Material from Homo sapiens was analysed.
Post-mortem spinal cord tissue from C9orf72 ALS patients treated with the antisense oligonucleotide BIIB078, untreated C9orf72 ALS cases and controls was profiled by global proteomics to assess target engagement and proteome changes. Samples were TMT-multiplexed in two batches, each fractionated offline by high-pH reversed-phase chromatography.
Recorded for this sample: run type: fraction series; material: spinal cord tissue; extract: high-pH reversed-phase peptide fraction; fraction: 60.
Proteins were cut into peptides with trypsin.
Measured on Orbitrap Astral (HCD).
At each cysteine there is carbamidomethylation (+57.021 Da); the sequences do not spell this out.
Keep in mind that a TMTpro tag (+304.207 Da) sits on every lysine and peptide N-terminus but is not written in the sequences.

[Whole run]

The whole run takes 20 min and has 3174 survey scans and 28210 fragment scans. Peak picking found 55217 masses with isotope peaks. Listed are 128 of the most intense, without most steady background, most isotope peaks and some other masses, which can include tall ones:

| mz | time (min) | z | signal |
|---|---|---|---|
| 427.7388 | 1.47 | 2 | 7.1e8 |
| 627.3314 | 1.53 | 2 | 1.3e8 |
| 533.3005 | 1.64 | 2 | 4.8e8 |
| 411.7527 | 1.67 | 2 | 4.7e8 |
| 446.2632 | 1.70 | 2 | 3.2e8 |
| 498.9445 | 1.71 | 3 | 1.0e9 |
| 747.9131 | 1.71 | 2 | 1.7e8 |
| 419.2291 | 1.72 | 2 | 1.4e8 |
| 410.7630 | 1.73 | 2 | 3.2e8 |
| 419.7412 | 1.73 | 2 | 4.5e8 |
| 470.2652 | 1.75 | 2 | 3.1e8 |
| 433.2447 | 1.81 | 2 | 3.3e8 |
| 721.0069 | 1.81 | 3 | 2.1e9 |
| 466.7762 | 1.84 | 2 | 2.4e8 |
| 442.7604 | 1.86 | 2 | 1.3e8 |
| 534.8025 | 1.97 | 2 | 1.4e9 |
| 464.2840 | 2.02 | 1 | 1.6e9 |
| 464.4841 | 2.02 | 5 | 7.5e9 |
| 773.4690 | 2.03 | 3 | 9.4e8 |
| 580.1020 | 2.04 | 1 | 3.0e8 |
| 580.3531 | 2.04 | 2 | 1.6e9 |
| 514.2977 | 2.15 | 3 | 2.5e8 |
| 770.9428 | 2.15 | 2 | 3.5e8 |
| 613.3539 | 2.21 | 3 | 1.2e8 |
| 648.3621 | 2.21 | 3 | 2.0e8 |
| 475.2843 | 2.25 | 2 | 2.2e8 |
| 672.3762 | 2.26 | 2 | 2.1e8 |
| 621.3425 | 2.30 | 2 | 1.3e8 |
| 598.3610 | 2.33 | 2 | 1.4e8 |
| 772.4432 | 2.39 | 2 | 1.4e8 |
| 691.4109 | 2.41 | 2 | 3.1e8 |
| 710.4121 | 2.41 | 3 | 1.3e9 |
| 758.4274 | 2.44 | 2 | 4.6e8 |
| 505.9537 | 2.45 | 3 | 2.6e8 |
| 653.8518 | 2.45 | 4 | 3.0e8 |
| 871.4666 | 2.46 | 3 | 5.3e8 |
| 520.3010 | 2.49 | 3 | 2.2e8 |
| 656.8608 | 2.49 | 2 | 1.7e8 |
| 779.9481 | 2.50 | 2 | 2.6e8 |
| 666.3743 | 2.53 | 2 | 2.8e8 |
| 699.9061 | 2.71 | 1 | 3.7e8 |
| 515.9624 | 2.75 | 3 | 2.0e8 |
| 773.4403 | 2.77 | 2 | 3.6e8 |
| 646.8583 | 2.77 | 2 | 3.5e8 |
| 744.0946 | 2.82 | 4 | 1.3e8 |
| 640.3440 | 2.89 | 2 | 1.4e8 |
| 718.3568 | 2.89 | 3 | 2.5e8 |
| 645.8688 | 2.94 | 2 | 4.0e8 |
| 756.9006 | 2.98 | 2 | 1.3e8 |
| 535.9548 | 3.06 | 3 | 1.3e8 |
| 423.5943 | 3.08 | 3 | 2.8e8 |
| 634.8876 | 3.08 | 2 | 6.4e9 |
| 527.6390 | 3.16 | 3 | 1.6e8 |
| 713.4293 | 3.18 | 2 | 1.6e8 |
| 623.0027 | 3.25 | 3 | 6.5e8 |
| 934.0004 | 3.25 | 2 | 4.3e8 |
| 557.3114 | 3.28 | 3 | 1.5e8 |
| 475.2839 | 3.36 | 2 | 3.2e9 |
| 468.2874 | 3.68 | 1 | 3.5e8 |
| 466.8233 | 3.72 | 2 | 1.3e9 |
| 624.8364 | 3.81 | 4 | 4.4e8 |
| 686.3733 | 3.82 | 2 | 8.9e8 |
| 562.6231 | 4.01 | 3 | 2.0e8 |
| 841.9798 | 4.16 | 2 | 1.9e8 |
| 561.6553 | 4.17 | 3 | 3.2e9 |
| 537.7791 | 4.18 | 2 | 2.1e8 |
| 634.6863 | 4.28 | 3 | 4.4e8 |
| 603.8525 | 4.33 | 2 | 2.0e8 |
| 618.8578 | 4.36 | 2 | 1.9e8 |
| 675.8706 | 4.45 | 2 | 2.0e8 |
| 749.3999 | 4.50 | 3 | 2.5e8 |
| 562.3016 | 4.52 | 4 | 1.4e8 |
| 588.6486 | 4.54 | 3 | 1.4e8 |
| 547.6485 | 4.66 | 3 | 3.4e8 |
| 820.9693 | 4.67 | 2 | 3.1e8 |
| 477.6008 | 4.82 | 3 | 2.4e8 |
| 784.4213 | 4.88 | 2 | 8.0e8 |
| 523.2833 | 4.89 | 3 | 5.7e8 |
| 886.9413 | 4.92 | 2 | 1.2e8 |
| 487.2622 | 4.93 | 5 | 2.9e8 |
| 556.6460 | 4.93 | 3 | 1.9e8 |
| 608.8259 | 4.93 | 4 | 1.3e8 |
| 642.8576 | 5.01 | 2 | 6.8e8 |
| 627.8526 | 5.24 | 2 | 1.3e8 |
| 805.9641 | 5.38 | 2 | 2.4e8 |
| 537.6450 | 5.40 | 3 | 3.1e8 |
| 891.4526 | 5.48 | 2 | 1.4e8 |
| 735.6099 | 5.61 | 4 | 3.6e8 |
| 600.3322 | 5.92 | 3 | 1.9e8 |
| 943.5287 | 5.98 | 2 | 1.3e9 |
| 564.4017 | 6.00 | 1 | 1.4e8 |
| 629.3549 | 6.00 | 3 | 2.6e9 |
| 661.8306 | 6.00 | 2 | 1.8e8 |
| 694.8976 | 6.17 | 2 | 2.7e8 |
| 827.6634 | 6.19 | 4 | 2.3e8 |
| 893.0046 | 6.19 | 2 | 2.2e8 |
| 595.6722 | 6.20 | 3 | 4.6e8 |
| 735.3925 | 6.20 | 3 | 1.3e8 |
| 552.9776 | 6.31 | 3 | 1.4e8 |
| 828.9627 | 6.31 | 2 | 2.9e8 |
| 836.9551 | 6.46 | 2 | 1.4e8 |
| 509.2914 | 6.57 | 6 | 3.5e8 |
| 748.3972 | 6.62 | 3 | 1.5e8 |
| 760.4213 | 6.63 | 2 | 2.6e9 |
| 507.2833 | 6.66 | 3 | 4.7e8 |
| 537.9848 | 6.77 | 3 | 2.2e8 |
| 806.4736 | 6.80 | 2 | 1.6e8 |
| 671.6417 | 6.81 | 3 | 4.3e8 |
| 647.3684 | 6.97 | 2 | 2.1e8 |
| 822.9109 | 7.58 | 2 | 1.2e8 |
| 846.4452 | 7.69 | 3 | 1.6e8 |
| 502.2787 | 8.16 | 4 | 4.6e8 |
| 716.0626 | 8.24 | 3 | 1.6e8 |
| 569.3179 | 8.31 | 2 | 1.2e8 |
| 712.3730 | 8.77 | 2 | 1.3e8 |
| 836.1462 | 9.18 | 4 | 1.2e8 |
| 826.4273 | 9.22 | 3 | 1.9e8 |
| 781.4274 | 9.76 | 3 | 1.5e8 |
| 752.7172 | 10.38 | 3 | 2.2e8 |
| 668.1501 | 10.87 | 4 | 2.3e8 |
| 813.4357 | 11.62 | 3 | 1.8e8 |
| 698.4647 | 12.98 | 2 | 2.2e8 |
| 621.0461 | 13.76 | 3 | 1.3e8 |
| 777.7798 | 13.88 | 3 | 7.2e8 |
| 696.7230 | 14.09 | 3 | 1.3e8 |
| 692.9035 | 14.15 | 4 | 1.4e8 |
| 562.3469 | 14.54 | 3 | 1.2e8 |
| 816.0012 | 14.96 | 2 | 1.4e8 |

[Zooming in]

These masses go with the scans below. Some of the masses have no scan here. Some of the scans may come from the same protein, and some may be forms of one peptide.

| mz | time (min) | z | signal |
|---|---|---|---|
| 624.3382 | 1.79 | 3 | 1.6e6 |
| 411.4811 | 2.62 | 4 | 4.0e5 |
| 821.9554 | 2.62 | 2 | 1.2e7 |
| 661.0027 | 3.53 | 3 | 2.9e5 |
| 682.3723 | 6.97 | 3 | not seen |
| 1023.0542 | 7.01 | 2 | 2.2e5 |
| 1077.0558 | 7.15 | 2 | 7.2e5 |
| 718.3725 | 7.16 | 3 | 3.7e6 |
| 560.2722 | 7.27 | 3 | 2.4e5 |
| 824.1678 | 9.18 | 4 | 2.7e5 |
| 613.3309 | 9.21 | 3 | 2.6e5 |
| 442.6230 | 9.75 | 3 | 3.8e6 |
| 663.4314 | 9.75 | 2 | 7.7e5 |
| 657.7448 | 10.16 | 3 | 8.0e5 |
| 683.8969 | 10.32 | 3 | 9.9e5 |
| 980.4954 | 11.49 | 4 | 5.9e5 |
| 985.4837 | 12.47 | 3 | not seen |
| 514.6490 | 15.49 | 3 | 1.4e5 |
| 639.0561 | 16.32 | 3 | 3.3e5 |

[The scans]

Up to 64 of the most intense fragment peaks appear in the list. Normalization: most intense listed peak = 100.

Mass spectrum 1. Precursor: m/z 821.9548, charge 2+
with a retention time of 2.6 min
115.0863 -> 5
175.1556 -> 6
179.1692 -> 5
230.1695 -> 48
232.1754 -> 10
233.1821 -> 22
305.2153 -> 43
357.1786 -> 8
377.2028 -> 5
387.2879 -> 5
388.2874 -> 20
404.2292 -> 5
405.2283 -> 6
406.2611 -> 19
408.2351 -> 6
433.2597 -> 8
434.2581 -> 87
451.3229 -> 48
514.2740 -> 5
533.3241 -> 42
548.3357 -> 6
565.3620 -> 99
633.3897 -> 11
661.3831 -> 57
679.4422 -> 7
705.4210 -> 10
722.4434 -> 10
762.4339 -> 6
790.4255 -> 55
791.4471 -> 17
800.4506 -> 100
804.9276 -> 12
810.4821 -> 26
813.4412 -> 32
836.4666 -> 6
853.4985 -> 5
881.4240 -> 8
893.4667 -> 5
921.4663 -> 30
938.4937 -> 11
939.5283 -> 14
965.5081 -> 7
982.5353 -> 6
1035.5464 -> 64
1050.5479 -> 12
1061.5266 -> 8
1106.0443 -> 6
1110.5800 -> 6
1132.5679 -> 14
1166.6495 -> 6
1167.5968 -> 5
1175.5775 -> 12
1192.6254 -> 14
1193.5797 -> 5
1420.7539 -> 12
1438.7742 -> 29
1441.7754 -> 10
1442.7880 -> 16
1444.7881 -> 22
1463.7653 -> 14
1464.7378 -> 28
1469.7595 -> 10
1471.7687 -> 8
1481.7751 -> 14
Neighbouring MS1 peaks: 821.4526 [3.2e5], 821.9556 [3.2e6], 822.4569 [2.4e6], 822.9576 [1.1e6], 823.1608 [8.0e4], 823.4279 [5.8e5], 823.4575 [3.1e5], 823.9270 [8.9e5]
Sequences that fit: {"EVQEMR[+0.9840]NK": 0.90}
Source protein: Alpha-adducin (ADD1, P35611)
Assigned peaks:
305.2153,whole tag
357.1786,int. VQE
406.2611,a1
434.2581,b1
451.3229,y1
533.3241,b2
548.3357,y2-NH3
565.3620,y2
633.3897,a3
661.3831,b3
705.4210,y3-NH3
722.4434,y3
762.4339,a4
790.4255,b4
813.4412,precursor-NH3++
836.4666,y4-NH3
853.4985,y4
893.4667,a5
921.4663,b5
965.5081,y5-NH3
982.5353,y5
1061.5266,b6-NH3
1110.5800,y6
1175.5775,b7-NH3
1192.6254,y7-NH3

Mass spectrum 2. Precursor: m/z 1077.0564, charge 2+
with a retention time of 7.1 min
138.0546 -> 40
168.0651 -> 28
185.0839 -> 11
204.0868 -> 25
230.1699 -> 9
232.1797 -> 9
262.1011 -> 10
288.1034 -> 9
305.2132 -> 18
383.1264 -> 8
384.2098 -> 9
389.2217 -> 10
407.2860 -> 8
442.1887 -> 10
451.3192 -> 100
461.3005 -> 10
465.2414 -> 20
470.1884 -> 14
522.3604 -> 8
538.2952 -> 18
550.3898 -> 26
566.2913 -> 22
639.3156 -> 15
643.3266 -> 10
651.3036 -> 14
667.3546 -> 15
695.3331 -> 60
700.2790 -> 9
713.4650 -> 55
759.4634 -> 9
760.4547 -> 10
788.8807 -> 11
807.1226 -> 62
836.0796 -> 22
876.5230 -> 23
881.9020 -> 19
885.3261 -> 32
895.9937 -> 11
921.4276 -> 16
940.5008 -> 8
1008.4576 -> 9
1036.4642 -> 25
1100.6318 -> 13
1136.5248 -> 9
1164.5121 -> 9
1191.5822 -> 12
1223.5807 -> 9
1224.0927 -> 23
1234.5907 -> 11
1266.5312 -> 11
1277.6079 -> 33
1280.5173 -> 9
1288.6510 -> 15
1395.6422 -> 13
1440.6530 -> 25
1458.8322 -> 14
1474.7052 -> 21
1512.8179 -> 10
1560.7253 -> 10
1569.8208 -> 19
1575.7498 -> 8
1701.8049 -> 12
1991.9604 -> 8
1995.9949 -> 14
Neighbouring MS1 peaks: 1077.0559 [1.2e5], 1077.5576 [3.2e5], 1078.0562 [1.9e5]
Sequences that fit: {"CTEPEDQLYYVK": 0.99}
Source protein: Probable serine carboxypeptidase CPVL (CPVL, Q9H3G5)
Assigned peaks:
305.2132,whole tag
451.3192,y1
465.2414,b1
470.1884,int. PEDQ
538.2952,a2
550.3898,y2
566.2913,b2
695.3331,b3
713.4650,y3
876.5230,y4
921.4276,b5
1008.4576,a6
1036.4642,b6
1100.6318,y6-NH3
1136.5248,a7
1164.5121,b7
1277.6079,b8
1440.6530,b9
1569.8208,y10-H2O

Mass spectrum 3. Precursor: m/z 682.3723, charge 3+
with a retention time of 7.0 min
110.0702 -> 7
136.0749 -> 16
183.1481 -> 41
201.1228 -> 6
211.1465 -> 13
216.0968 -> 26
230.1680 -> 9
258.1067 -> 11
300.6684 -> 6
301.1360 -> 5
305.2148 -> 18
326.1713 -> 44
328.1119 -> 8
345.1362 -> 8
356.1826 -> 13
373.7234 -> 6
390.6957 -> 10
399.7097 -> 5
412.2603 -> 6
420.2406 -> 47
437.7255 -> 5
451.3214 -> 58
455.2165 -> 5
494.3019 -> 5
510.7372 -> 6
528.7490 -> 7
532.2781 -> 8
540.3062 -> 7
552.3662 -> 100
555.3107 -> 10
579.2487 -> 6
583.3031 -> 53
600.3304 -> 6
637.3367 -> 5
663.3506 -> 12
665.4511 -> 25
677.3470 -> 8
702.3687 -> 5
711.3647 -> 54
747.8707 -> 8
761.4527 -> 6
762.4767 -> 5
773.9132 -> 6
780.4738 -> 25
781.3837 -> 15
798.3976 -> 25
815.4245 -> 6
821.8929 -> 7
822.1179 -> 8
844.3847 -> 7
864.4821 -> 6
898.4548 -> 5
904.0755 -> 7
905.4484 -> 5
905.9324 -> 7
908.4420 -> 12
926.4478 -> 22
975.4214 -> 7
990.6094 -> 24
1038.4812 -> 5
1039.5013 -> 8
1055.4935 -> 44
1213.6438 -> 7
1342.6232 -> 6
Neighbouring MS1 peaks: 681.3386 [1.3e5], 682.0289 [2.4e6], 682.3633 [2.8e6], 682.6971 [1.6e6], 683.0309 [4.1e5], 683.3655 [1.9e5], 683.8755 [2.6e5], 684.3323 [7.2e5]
Sequences that fit: {"DYQSQEPLDLTK": 0.99}
Source protein: Cordon-bleu protein-like 1 (COBLL1, Q53SF7)
Assigned peaks:
136.0749,imm(Y)
216.0968,int. QS
258.1067,int. QE
305.2148,whole tag
326.1713,int. PLD
420.2406,b1
451.3214,y1
552.3662,y2
555.3107,a2
583.3031,b2
665.4511,y3
711.3647,b3
762.4767,y4-H2O
780.4738,y4
781.3837,b4-NH3
798.3976,b4
898.4548,a5
908.4420,b5-H2O
926.4478,b5
990.6094,y6
1038.4812,b6-NH3
1055.4935,b6

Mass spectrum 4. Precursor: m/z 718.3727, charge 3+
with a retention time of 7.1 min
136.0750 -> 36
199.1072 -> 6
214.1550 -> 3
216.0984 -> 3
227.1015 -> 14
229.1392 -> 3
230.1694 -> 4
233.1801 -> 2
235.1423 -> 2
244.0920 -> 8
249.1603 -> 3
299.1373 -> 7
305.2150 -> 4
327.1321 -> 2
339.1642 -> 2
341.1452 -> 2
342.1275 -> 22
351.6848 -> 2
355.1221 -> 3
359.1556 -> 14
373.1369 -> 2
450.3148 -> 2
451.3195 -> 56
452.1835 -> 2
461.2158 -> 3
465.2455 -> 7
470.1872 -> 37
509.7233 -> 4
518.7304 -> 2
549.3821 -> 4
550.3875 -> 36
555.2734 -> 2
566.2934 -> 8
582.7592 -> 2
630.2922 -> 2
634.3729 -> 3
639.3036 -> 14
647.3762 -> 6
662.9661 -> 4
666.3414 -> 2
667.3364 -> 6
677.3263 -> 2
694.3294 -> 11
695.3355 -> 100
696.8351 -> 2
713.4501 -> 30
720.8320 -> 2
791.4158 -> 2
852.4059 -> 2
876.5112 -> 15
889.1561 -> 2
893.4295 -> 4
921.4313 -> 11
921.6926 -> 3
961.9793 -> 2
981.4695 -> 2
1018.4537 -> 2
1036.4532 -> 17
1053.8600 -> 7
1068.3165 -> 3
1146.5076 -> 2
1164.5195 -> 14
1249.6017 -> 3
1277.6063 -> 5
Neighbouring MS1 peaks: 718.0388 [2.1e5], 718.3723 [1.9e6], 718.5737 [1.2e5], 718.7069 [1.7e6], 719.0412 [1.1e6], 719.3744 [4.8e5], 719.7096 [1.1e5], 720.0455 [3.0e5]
The same neutral mass as scan 2, at another charge and at about the same time. The peaks in common include scan 2's b5, b6, b7, b8, y1, y2, y3 and y4.
Sequences that fit: {"CTEPEDQLYYVK": 0.99}
Source protein: Probable serine carboxypeptidase CPVL (CPVL, Q9H3G5)
Assigned peaks:
136.0750,imm(Y)
199.1072,int. EP-CO
216.0984,int. DQ-CO
227.1015,int. EP
244.0920,int. DQ
299.1373,int. YY-CO
305.2150,whole tag
327.1321,int. YY
342.1275,int. PED
355.1221,int. EDQ-H2O
373.1369,int. EDQ
451.3195,y1
465.2455,b1
470.1872,int. PEDQ
550.3875,y2
566.2934,b2
667.3364,a3
677.3263,b3-H2O
695.3355,b3
713.4501,y3
876.5112,y4
921.4313,b5
1018.4537,b6-H2O
1036.4532,b6
1146.5076,b7-H2O
1164.5195,b7
1249.6017,a8
1277.6063,b8

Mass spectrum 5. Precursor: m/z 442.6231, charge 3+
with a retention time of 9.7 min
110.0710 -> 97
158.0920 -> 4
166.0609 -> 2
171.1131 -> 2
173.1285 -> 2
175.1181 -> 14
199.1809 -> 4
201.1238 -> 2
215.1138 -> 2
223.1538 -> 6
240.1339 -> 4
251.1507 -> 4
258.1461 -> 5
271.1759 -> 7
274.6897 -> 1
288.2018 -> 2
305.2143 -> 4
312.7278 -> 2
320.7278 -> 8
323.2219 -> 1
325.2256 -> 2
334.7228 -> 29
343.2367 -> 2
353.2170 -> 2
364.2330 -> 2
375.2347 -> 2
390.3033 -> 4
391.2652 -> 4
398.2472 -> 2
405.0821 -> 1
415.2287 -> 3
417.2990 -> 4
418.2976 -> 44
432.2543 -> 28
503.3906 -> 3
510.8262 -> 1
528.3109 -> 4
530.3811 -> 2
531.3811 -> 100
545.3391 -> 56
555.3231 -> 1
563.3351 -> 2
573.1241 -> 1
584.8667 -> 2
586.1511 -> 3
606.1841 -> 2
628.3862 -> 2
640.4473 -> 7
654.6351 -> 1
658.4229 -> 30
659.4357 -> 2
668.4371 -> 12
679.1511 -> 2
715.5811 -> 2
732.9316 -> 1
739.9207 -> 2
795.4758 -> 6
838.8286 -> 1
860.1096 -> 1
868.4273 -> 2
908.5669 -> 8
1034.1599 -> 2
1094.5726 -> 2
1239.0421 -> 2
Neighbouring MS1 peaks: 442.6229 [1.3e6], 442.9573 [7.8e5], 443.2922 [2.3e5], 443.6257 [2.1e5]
Sequences that fit: {"ILHILGSIR": 0.99}
Source protein: Actin-related protein 10 (ACTR10, Q9NZ32)
Assigned peaks:
110.0710,imm(H)
158.0920,y1-NH3
171.1131,int. LG
173.1285,int. SI-CO
175.1181,y1
201.1238,int. SI
223.1538,int. LH-CO
240.1339,int. LGS-H2O
251.1507,int. LH
258.1461,int. LGS
271.1759,y2-NH3
288.2018,y2
305.2143,whole tag
334.7228,b3++
364.2330,int. LHI
375.2347,y3
390.3033,a1
391.2652,b4++
398.2472,y7++
415.2287,y4-NH3
418.2976,b1
432.2543,y4
503.3906,a2
510.8262,b7-H2O++
528.3109,y5-NH3
531.3811,b2
545.3391,y5
640.4473,a3
658.4229,y6
668.4371,b3
795.4758,y7
908.5669,y8

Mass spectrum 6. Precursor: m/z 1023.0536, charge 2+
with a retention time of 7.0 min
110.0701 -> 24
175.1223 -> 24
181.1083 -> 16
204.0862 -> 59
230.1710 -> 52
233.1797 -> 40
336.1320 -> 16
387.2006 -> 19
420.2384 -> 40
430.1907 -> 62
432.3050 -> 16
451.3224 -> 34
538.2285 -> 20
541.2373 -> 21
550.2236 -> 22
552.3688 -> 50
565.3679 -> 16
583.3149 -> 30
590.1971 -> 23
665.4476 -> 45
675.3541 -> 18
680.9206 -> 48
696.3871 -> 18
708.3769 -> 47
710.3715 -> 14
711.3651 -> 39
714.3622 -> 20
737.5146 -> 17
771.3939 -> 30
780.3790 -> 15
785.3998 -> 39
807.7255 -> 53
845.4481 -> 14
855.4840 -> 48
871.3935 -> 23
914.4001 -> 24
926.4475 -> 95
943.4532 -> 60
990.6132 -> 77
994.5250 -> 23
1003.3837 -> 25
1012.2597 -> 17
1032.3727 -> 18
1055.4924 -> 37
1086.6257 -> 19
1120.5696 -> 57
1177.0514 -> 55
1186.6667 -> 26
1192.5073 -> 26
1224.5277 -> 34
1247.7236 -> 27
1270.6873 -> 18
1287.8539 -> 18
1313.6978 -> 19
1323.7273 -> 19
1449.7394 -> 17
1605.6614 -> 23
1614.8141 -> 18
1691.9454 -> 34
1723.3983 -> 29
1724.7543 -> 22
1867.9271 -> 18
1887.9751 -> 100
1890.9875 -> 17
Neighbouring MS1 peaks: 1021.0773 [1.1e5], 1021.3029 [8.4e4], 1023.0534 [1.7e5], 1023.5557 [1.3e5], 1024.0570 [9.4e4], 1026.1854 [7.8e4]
The same neutral mass as scan 3, in a different charge state and at about the same time. The peaks in common include that scan's b2, b3, b5, b6, y1, y2, y3 and y6.
Sequences that fit: {"DYQSQEPLDLTK": 0.99}
Source protein: Cordon-bleu protein-like 1 (COBLL1, Q53SF7)
Assigned peaks:
420.2384,b1
451.3224,y1
552.3688,y2
583.3149,b2
665.4476,y3
711.3651,b3
780.3790,b4-H2O
926.4475,b5
990.6132,y6
1055.4924,b6
1247.7236,y8

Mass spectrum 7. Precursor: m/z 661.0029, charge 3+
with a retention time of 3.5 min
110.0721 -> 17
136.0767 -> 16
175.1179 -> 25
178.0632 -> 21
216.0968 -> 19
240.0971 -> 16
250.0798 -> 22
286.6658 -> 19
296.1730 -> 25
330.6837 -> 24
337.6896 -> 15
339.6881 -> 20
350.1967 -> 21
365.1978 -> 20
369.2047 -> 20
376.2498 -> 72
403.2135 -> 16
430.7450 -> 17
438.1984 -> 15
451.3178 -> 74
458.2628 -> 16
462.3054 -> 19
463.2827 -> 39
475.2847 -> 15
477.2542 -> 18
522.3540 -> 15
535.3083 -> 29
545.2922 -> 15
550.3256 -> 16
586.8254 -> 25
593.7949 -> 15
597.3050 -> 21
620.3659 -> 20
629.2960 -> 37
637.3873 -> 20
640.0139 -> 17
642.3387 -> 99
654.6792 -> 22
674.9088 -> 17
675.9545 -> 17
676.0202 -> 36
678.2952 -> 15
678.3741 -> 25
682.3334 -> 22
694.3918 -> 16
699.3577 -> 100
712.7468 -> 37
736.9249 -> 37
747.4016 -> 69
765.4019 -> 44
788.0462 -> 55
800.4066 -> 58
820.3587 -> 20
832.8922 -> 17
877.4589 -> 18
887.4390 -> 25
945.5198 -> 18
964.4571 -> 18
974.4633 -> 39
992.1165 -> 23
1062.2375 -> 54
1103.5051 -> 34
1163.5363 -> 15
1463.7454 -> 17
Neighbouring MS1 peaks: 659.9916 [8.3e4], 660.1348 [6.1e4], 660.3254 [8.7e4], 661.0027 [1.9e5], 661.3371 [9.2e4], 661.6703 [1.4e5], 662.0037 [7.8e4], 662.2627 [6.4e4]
Sequences that fit: {"ASQSSLESSTGPPCIR": 0.99}
Source protein: Regulating synaptic membrane exocytosis protein 1 (RIMS1, Q86UR5)
Assigned peaks:
175.1179,y1
376.2498,b1
463.2827,b2
545.2922,y4
642.3387,y5
678.3741,b4
682.3334,y6-NH3
699.3577,y6
747.4016,b5-H2O
765.4019,b5
800.4066,y7
887.4390,y8
974.4633,y9
1103.5051,y10

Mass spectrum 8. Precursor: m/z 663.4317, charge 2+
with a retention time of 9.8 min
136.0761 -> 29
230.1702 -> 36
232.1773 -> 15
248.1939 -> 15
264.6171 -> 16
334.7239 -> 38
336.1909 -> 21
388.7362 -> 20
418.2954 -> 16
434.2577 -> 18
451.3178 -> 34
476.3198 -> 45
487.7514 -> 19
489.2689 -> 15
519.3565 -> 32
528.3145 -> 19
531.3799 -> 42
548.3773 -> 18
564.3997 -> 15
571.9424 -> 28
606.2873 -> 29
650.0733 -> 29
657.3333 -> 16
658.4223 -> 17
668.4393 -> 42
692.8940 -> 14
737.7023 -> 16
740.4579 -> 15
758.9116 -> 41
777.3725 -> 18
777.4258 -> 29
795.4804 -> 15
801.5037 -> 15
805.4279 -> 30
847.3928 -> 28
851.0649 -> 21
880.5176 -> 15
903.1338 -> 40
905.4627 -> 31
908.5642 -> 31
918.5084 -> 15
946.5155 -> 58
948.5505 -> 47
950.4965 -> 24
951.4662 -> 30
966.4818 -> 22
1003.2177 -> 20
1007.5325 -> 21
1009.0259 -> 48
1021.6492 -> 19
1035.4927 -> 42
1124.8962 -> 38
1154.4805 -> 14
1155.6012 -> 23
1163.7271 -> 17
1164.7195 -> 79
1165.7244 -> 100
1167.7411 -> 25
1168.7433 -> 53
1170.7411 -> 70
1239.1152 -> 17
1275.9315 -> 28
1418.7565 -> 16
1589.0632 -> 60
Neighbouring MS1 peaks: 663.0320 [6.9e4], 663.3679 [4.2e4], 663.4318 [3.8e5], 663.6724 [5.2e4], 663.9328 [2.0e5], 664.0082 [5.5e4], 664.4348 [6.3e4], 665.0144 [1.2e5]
Same neutral mass as scan 5, in a different charge state and at about the same time. Shared peaks include that scan's b1, b2, b3, y6, y7 and y8.
Sequences that fit: {"ILHILGSIR": 0.90}
Source protein: Actin-related protein 10 (ACTR10, Q9NZ32)
Assigned peaks:
418.2954,b1
476.3198,b6++
528.3145,y5-NH3
531.3799,b2
658.4223,y6
668.4393,b3
795.4804,y7
908.5642,y8

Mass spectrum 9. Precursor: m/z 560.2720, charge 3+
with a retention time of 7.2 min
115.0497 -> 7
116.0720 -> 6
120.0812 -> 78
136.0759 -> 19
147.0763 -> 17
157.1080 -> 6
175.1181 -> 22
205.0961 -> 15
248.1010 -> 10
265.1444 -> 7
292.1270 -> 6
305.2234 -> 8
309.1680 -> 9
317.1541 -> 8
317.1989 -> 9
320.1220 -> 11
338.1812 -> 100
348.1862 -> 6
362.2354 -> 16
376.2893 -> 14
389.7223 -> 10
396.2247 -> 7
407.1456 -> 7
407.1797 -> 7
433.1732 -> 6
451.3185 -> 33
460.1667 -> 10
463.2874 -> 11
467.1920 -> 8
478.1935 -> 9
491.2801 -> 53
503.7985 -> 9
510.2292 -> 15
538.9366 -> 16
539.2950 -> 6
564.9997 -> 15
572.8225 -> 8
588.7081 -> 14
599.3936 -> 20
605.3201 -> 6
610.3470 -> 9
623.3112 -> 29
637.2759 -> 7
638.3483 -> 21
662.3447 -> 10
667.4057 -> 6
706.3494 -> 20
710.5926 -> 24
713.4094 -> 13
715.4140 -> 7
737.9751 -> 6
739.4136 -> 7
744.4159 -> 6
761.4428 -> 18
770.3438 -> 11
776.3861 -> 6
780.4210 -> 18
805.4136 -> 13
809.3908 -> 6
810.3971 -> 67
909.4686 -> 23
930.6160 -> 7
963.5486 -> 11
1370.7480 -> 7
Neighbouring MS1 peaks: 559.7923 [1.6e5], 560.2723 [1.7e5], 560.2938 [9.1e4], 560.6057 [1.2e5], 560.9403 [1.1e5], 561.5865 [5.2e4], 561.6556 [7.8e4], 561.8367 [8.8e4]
Sequences that fit: {"GEFGDVM[+15.9949]LGDYR": 0.99}
Source protein: Tyrosine-protein kinase CSK (CSK, P41240)
Assigned peaks:
120.0812,imm(F)
136.0759,imm(Y)
157.1080,y1-H2O
175.1181,y1
205.0961,int. FG
320.1220,int. FGD
338.1812,y2
362.2354,b1
433.1732,int. M[+15.9949]LGD
463.2874,a2
491.2801,b2
510.2292,y4
538.9366,precursor-CH4SO+++
610.3470,a3
623.3112,y5
638.3483,b3
706.3494,y6-CH4SO
770.3438,y6
805.4136,y7-CH4SO
810.3971,b5
909.4686,b6

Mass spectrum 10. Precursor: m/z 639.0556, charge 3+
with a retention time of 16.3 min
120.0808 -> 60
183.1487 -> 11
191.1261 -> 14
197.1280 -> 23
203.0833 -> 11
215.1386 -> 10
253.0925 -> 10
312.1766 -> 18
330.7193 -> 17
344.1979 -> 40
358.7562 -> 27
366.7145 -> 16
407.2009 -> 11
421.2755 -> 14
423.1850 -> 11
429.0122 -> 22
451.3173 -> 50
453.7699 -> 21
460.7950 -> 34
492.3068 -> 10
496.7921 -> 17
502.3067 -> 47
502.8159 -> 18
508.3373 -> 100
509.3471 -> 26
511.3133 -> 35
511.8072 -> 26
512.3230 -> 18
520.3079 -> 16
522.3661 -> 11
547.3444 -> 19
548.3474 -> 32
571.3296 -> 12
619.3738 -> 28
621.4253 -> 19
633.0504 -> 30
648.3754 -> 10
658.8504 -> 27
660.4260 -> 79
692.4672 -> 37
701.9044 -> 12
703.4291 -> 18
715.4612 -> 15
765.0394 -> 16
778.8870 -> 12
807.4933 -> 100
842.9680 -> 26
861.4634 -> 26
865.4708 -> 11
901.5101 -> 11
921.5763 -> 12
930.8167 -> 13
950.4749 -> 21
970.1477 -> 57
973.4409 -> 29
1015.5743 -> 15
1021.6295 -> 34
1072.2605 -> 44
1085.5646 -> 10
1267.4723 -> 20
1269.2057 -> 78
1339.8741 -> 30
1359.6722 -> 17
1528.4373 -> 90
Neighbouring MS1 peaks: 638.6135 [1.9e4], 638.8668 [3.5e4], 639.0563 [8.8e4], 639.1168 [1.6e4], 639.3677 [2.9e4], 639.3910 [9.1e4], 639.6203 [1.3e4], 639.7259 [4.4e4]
Sequences that fit: {"EILFLTMAALGK": 0.99}
Source protein: DENN domain-containing protein 4B (DENND4B, O75064)
Assigned peaks:
120.0808,imm(F)
451.3173,y1
508.3373,y2
547.3444,b2
619.3738,y9-H2O++
621.4253,y3
633.0504,precursor-H2O+++
660.4260,b3
692.4672,y4
807.4933,b4
1021.6295,b6

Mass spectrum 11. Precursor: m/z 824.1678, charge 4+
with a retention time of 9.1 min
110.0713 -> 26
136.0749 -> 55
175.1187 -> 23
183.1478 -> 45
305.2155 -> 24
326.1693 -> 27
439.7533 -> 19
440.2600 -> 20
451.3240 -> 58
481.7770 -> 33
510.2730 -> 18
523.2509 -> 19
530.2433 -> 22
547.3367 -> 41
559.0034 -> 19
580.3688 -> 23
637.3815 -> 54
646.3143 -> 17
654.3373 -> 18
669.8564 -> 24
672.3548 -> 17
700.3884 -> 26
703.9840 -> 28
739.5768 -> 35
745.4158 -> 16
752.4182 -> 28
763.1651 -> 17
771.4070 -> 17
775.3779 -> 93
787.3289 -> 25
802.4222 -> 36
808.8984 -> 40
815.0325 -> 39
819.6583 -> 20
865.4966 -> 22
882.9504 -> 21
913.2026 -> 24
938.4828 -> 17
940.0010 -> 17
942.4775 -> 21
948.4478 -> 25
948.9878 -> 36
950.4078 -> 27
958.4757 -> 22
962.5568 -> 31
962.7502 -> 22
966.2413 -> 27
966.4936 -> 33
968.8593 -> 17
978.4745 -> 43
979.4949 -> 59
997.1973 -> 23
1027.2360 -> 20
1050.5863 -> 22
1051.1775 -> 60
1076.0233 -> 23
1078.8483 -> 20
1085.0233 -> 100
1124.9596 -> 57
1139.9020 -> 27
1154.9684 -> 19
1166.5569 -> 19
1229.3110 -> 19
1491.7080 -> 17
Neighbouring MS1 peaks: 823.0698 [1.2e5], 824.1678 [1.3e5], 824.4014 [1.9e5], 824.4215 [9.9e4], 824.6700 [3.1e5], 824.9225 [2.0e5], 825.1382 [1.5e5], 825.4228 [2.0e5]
Sequences that fit: {"FNIDGN[+0.9840]NERPSPPPNVDYPLDGEK": 0.45, "FN[+0.9840]IDGNNERPSPPPNVDYPLDGEK": 0.35, "another sequence or form": 0.20}
Localization is not certain.
Source protein: Actin-related protein 10 (ACTR10, Q9NZ32)
Assigned peaks, taking the likeliest candidate:
136.0749,imm(Y)
305.2155,whole tag
326.1693,int. PLD
451.3240,y1
481.7770,y6++
523.2509,int. PPNVD
580.3688,y2
637.3815,y3
752.4182,y4
775.3779,b11++
819.6583,precursor-H2O++++
865.4966,y5
962.5568,y6
966.4936,b6
1076.0233,b17-H2O++
1085.0233,b17++
1166.5569,b18++

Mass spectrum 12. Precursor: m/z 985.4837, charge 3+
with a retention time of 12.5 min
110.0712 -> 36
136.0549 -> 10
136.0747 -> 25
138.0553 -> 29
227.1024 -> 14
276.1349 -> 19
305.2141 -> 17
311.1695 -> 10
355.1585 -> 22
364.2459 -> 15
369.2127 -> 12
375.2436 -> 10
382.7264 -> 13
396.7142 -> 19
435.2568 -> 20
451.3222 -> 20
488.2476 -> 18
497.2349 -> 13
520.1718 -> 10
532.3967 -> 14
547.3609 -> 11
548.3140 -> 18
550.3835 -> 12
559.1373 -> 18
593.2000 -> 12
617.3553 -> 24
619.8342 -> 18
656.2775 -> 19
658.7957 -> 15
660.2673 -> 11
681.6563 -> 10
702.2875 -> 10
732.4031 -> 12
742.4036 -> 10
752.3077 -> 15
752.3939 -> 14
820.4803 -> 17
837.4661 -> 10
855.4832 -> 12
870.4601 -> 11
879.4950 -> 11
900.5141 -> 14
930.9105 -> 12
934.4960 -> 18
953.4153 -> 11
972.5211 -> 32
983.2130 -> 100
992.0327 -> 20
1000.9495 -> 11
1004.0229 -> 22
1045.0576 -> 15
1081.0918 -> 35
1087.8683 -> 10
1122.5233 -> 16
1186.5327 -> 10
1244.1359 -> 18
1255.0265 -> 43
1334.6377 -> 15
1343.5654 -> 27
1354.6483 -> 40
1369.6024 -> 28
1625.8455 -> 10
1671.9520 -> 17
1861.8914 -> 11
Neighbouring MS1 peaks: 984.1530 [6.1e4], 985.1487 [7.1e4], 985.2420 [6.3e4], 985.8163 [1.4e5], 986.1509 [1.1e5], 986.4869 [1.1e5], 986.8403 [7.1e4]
Sequences that fit: {"NEYDDLCEPEQFGVVMSSVK": 0.60, "another sequence or form": 0.40}
Source protein: Protein diaphanous homolog 2 (DIAPH2, O60879), if the peptide is right
Assigned peaks:
136.0747,imm(Y)
305.2141,whole tag
451.3222,y1
550.3835,y2
837.4661,y5-H2O
855.4832,y5
1343.5654,b8

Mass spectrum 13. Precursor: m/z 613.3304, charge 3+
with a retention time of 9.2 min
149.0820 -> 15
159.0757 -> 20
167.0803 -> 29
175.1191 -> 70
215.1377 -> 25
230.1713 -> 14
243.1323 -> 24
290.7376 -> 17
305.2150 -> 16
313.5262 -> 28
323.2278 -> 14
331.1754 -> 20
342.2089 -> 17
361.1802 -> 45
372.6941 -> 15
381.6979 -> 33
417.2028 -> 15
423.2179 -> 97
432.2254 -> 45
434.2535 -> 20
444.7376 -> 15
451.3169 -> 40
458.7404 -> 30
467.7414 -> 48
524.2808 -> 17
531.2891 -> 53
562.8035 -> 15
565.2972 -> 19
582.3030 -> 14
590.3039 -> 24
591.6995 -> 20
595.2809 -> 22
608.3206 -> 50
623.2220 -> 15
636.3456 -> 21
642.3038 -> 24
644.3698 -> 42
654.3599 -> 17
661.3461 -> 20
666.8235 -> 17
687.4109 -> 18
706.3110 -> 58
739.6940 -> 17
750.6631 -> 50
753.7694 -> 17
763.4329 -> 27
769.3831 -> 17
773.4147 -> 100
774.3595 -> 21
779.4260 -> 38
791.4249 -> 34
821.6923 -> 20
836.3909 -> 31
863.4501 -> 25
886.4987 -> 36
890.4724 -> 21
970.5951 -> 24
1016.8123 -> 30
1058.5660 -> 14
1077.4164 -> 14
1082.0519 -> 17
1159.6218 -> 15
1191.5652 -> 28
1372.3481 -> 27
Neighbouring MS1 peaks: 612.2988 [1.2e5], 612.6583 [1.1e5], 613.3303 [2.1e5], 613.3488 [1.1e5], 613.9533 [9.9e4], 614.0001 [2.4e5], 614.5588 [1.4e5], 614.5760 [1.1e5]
Sequences that fit: {"DTSATTALELVAGER": 0.99}
Source protein: Structural maintenance of chromosomes protein 2 (SMC2, O95347)
Assigned peaks:
175.1191,y1
305.2150,whole tag
361.1802,y3
432.2254,y4
531.2891,y5
590.3039,b3-H2O
608.3206,b3
644.3698,y6
661.3461,b4-H2O
773.4147,y7
863.4501,b6-H2O
886.4987,y8
1058.5660,y10
1159.6218,y11

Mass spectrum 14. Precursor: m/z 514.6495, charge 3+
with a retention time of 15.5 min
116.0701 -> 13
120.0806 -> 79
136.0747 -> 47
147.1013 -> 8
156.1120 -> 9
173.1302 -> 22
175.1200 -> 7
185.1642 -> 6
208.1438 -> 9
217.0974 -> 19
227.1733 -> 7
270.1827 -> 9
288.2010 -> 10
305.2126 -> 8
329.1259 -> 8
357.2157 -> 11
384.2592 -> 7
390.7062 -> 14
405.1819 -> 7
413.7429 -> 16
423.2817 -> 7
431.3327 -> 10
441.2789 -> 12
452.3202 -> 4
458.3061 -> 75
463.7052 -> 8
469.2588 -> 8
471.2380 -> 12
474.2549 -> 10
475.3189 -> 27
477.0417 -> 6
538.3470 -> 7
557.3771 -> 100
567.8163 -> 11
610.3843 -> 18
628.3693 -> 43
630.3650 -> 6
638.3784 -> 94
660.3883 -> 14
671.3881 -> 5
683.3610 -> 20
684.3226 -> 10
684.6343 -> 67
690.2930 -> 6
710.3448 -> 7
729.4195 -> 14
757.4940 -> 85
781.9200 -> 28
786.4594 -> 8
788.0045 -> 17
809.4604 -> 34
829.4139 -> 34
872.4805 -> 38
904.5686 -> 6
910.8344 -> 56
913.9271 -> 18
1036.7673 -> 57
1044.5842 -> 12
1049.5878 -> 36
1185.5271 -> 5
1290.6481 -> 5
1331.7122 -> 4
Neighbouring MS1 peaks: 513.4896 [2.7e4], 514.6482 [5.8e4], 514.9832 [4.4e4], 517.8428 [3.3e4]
Sequences that fit: {"LGYFSLVGLLR": 0.99}
Source protein: Eukaryotic translation initiation factor 3 subunit L (EIF3L, Q9Y262)
Assigned peaks:
120.0806,imm(F)
136.0747,imm(Y)
175.1200,y1
227.1733,int. LL
270.1827,int. LVG
288.2010,y2
305.2126,whole tag
384.2592,y3-NH3
441.2789,y4-NH3
458.3061,y4
475.3189,b2
557.3771,y5
610.3843,a3
638.3784,b3
757.4940,y7
872.4805,b5
904.5686,y8

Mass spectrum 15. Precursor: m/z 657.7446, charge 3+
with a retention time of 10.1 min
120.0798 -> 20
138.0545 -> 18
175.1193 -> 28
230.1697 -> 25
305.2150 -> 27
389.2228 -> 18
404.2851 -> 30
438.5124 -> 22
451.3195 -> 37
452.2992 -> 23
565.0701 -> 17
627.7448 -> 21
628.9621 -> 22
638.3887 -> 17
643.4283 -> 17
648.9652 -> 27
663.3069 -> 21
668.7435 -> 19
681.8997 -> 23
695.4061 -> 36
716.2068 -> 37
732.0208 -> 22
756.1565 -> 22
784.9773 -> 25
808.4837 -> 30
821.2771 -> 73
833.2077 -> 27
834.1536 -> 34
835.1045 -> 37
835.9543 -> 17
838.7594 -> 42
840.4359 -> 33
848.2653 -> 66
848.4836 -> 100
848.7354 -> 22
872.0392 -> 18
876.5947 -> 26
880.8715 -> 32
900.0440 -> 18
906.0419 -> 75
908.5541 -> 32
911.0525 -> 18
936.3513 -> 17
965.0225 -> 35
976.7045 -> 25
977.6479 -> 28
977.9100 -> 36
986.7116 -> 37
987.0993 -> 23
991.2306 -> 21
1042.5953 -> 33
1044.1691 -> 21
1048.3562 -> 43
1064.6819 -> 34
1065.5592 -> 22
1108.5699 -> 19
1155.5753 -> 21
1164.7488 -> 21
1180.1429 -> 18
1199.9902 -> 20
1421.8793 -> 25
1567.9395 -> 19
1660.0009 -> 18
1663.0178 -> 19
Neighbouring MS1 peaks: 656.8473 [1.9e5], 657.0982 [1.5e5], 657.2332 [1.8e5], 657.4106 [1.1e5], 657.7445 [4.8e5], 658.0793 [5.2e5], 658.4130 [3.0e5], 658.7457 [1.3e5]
Sequences that fit: {"VFSGLVSTGLKVR": 0.90}
Source protein: Elongation factor 2 (EEF2, P13639)
Assigned peaks:
120.0798,imm(F)
175.1193,y1
305.2150,whole tag
404.2851,b1
638.3887,b3
695.4061,b4
808.4837,b5
876.5947,y5
977.6479,y6
1064.6819,y7
1567.9395,y12

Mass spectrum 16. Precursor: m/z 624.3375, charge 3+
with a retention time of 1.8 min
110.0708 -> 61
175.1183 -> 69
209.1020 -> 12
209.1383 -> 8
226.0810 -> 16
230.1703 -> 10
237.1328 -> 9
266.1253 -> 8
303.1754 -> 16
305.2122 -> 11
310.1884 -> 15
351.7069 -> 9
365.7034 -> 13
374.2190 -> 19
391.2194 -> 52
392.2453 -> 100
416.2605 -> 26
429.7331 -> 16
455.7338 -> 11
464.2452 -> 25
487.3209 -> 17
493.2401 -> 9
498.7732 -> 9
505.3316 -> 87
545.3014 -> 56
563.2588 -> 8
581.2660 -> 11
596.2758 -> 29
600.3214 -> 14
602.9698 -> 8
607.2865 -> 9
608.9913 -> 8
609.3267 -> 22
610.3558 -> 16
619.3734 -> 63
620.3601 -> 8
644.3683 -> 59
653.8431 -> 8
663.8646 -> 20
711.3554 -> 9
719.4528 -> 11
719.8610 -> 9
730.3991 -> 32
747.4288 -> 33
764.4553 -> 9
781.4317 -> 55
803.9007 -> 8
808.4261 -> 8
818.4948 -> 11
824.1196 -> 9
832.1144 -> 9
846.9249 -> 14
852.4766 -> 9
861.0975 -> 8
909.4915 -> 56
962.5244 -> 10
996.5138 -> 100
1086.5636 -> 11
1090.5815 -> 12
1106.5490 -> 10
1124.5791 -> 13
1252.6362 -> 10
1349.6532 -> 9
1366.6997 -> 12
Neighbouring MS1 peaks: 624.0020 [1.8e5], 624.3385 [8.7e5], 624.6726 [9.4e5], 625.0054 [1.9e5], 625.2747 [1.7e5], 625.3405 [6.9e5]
Sequences that fit: {"SINQQSGAHVELQR": 0.99}
Source protein: Far upstream element-binding protein 3 (FUBP3, Q96I24)
Assigned peaks:
110.0708,imm(H)
175.1183,y1
209.1020,int. AH
209.1383,int. HV-CO
237.1328,int. HV
266.1253,int. GAH
303.1754,y2
305.2122,whole tag
391.2194,y6++
392.2453,b1
416.2605,y3
487.3209,b2-H2O
498.7732,y9++
505.3316,b2
545.3014,y4
619.3734,b3
644.3683,y5
663.8646,b10++
719.8610,b11-NH3++
730.3991,b4-NH3
747.4288,b4
781.4317,y6
852.4766,y7
909.4915,y8
962.5244,b6
996.5138,y9
1090.5815,b8
1124.5791,y10
1252.6362,y11
1349.6532,y12-NH3
1366.6997,y12

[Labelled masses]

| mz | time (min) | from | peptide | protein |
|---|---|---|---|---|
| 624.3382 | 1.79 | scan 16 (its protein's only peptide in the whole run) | SINQQSGAHVELQR | FUBP3 (rests on one peptide) |
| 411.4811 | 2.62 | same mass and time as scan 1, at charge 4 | EVQEMR[+0.9840]NK | ADD1 |
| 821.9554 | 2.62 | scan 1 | EVQEMR[+0.9840]NK | ADD1 |
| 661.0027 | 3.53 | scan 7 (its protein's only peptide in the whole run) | ASQSSLESSTGPPCIR | RIMS1 (rests on one peptide) |
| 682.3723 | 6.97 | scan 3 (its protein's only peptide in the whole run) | DYQSQEPLDLTK | COBLL1 (rests on one peptide) |
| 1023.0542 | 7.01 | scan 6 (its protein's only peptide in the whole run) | DYQSQEPLDLTK | COBLL1 (rests on one peptide) |
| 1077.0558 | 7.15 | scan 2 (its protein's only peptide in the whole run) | CTEPEDQLYYVK | CPVL (rests on one peptide) |
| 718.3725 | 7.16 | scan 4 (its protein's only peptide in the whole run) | CTEPEDQLYYVK | CPVL (rests on one peptide) |
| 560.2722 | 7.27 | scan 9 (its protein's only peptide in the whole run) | GEFGDVM[+15.9949]LGDYR | CSK (rests on one peptide) |
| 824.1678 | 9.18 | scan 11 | FNIDGN[+0.9840]NERPSPPPNVDYPLDGEK (site uncertain) | ACTR10 |
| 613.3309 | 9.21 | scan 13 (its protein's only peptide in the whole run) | DTSATTALELVAGER | SMC2 (rests on one peptide) |
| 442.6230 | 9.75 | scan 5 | ILHILGSIR | ACTR10 |
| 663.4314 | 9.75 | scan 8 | ILHILGSIR | ACTR10 |
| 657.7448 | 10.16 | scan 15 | VFSGLVSTGLKVR | EEF2 |
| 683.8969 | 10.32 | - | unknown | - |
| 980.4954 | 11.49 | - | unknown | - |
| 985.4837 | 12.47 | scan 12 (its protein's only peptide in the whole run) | NEYDDLCEPEQFGVVMSSVK (uncertain) | DIAPH2, if the peptide is right (rests on one peptide) |
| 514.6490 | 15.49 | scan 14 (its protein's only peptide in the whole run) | LGYFSLVGLLR | EIF3L (rests on one peptide) |
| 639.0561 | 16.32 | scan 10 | EILFLTMAALGK | DENND4B |

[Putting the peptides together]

- Scans 5, 8 and 11: 2 peptides of Actin-related protein 10 (ACTR10, Q9NZ32). These scans cover residues 231-263 of its 417 residues.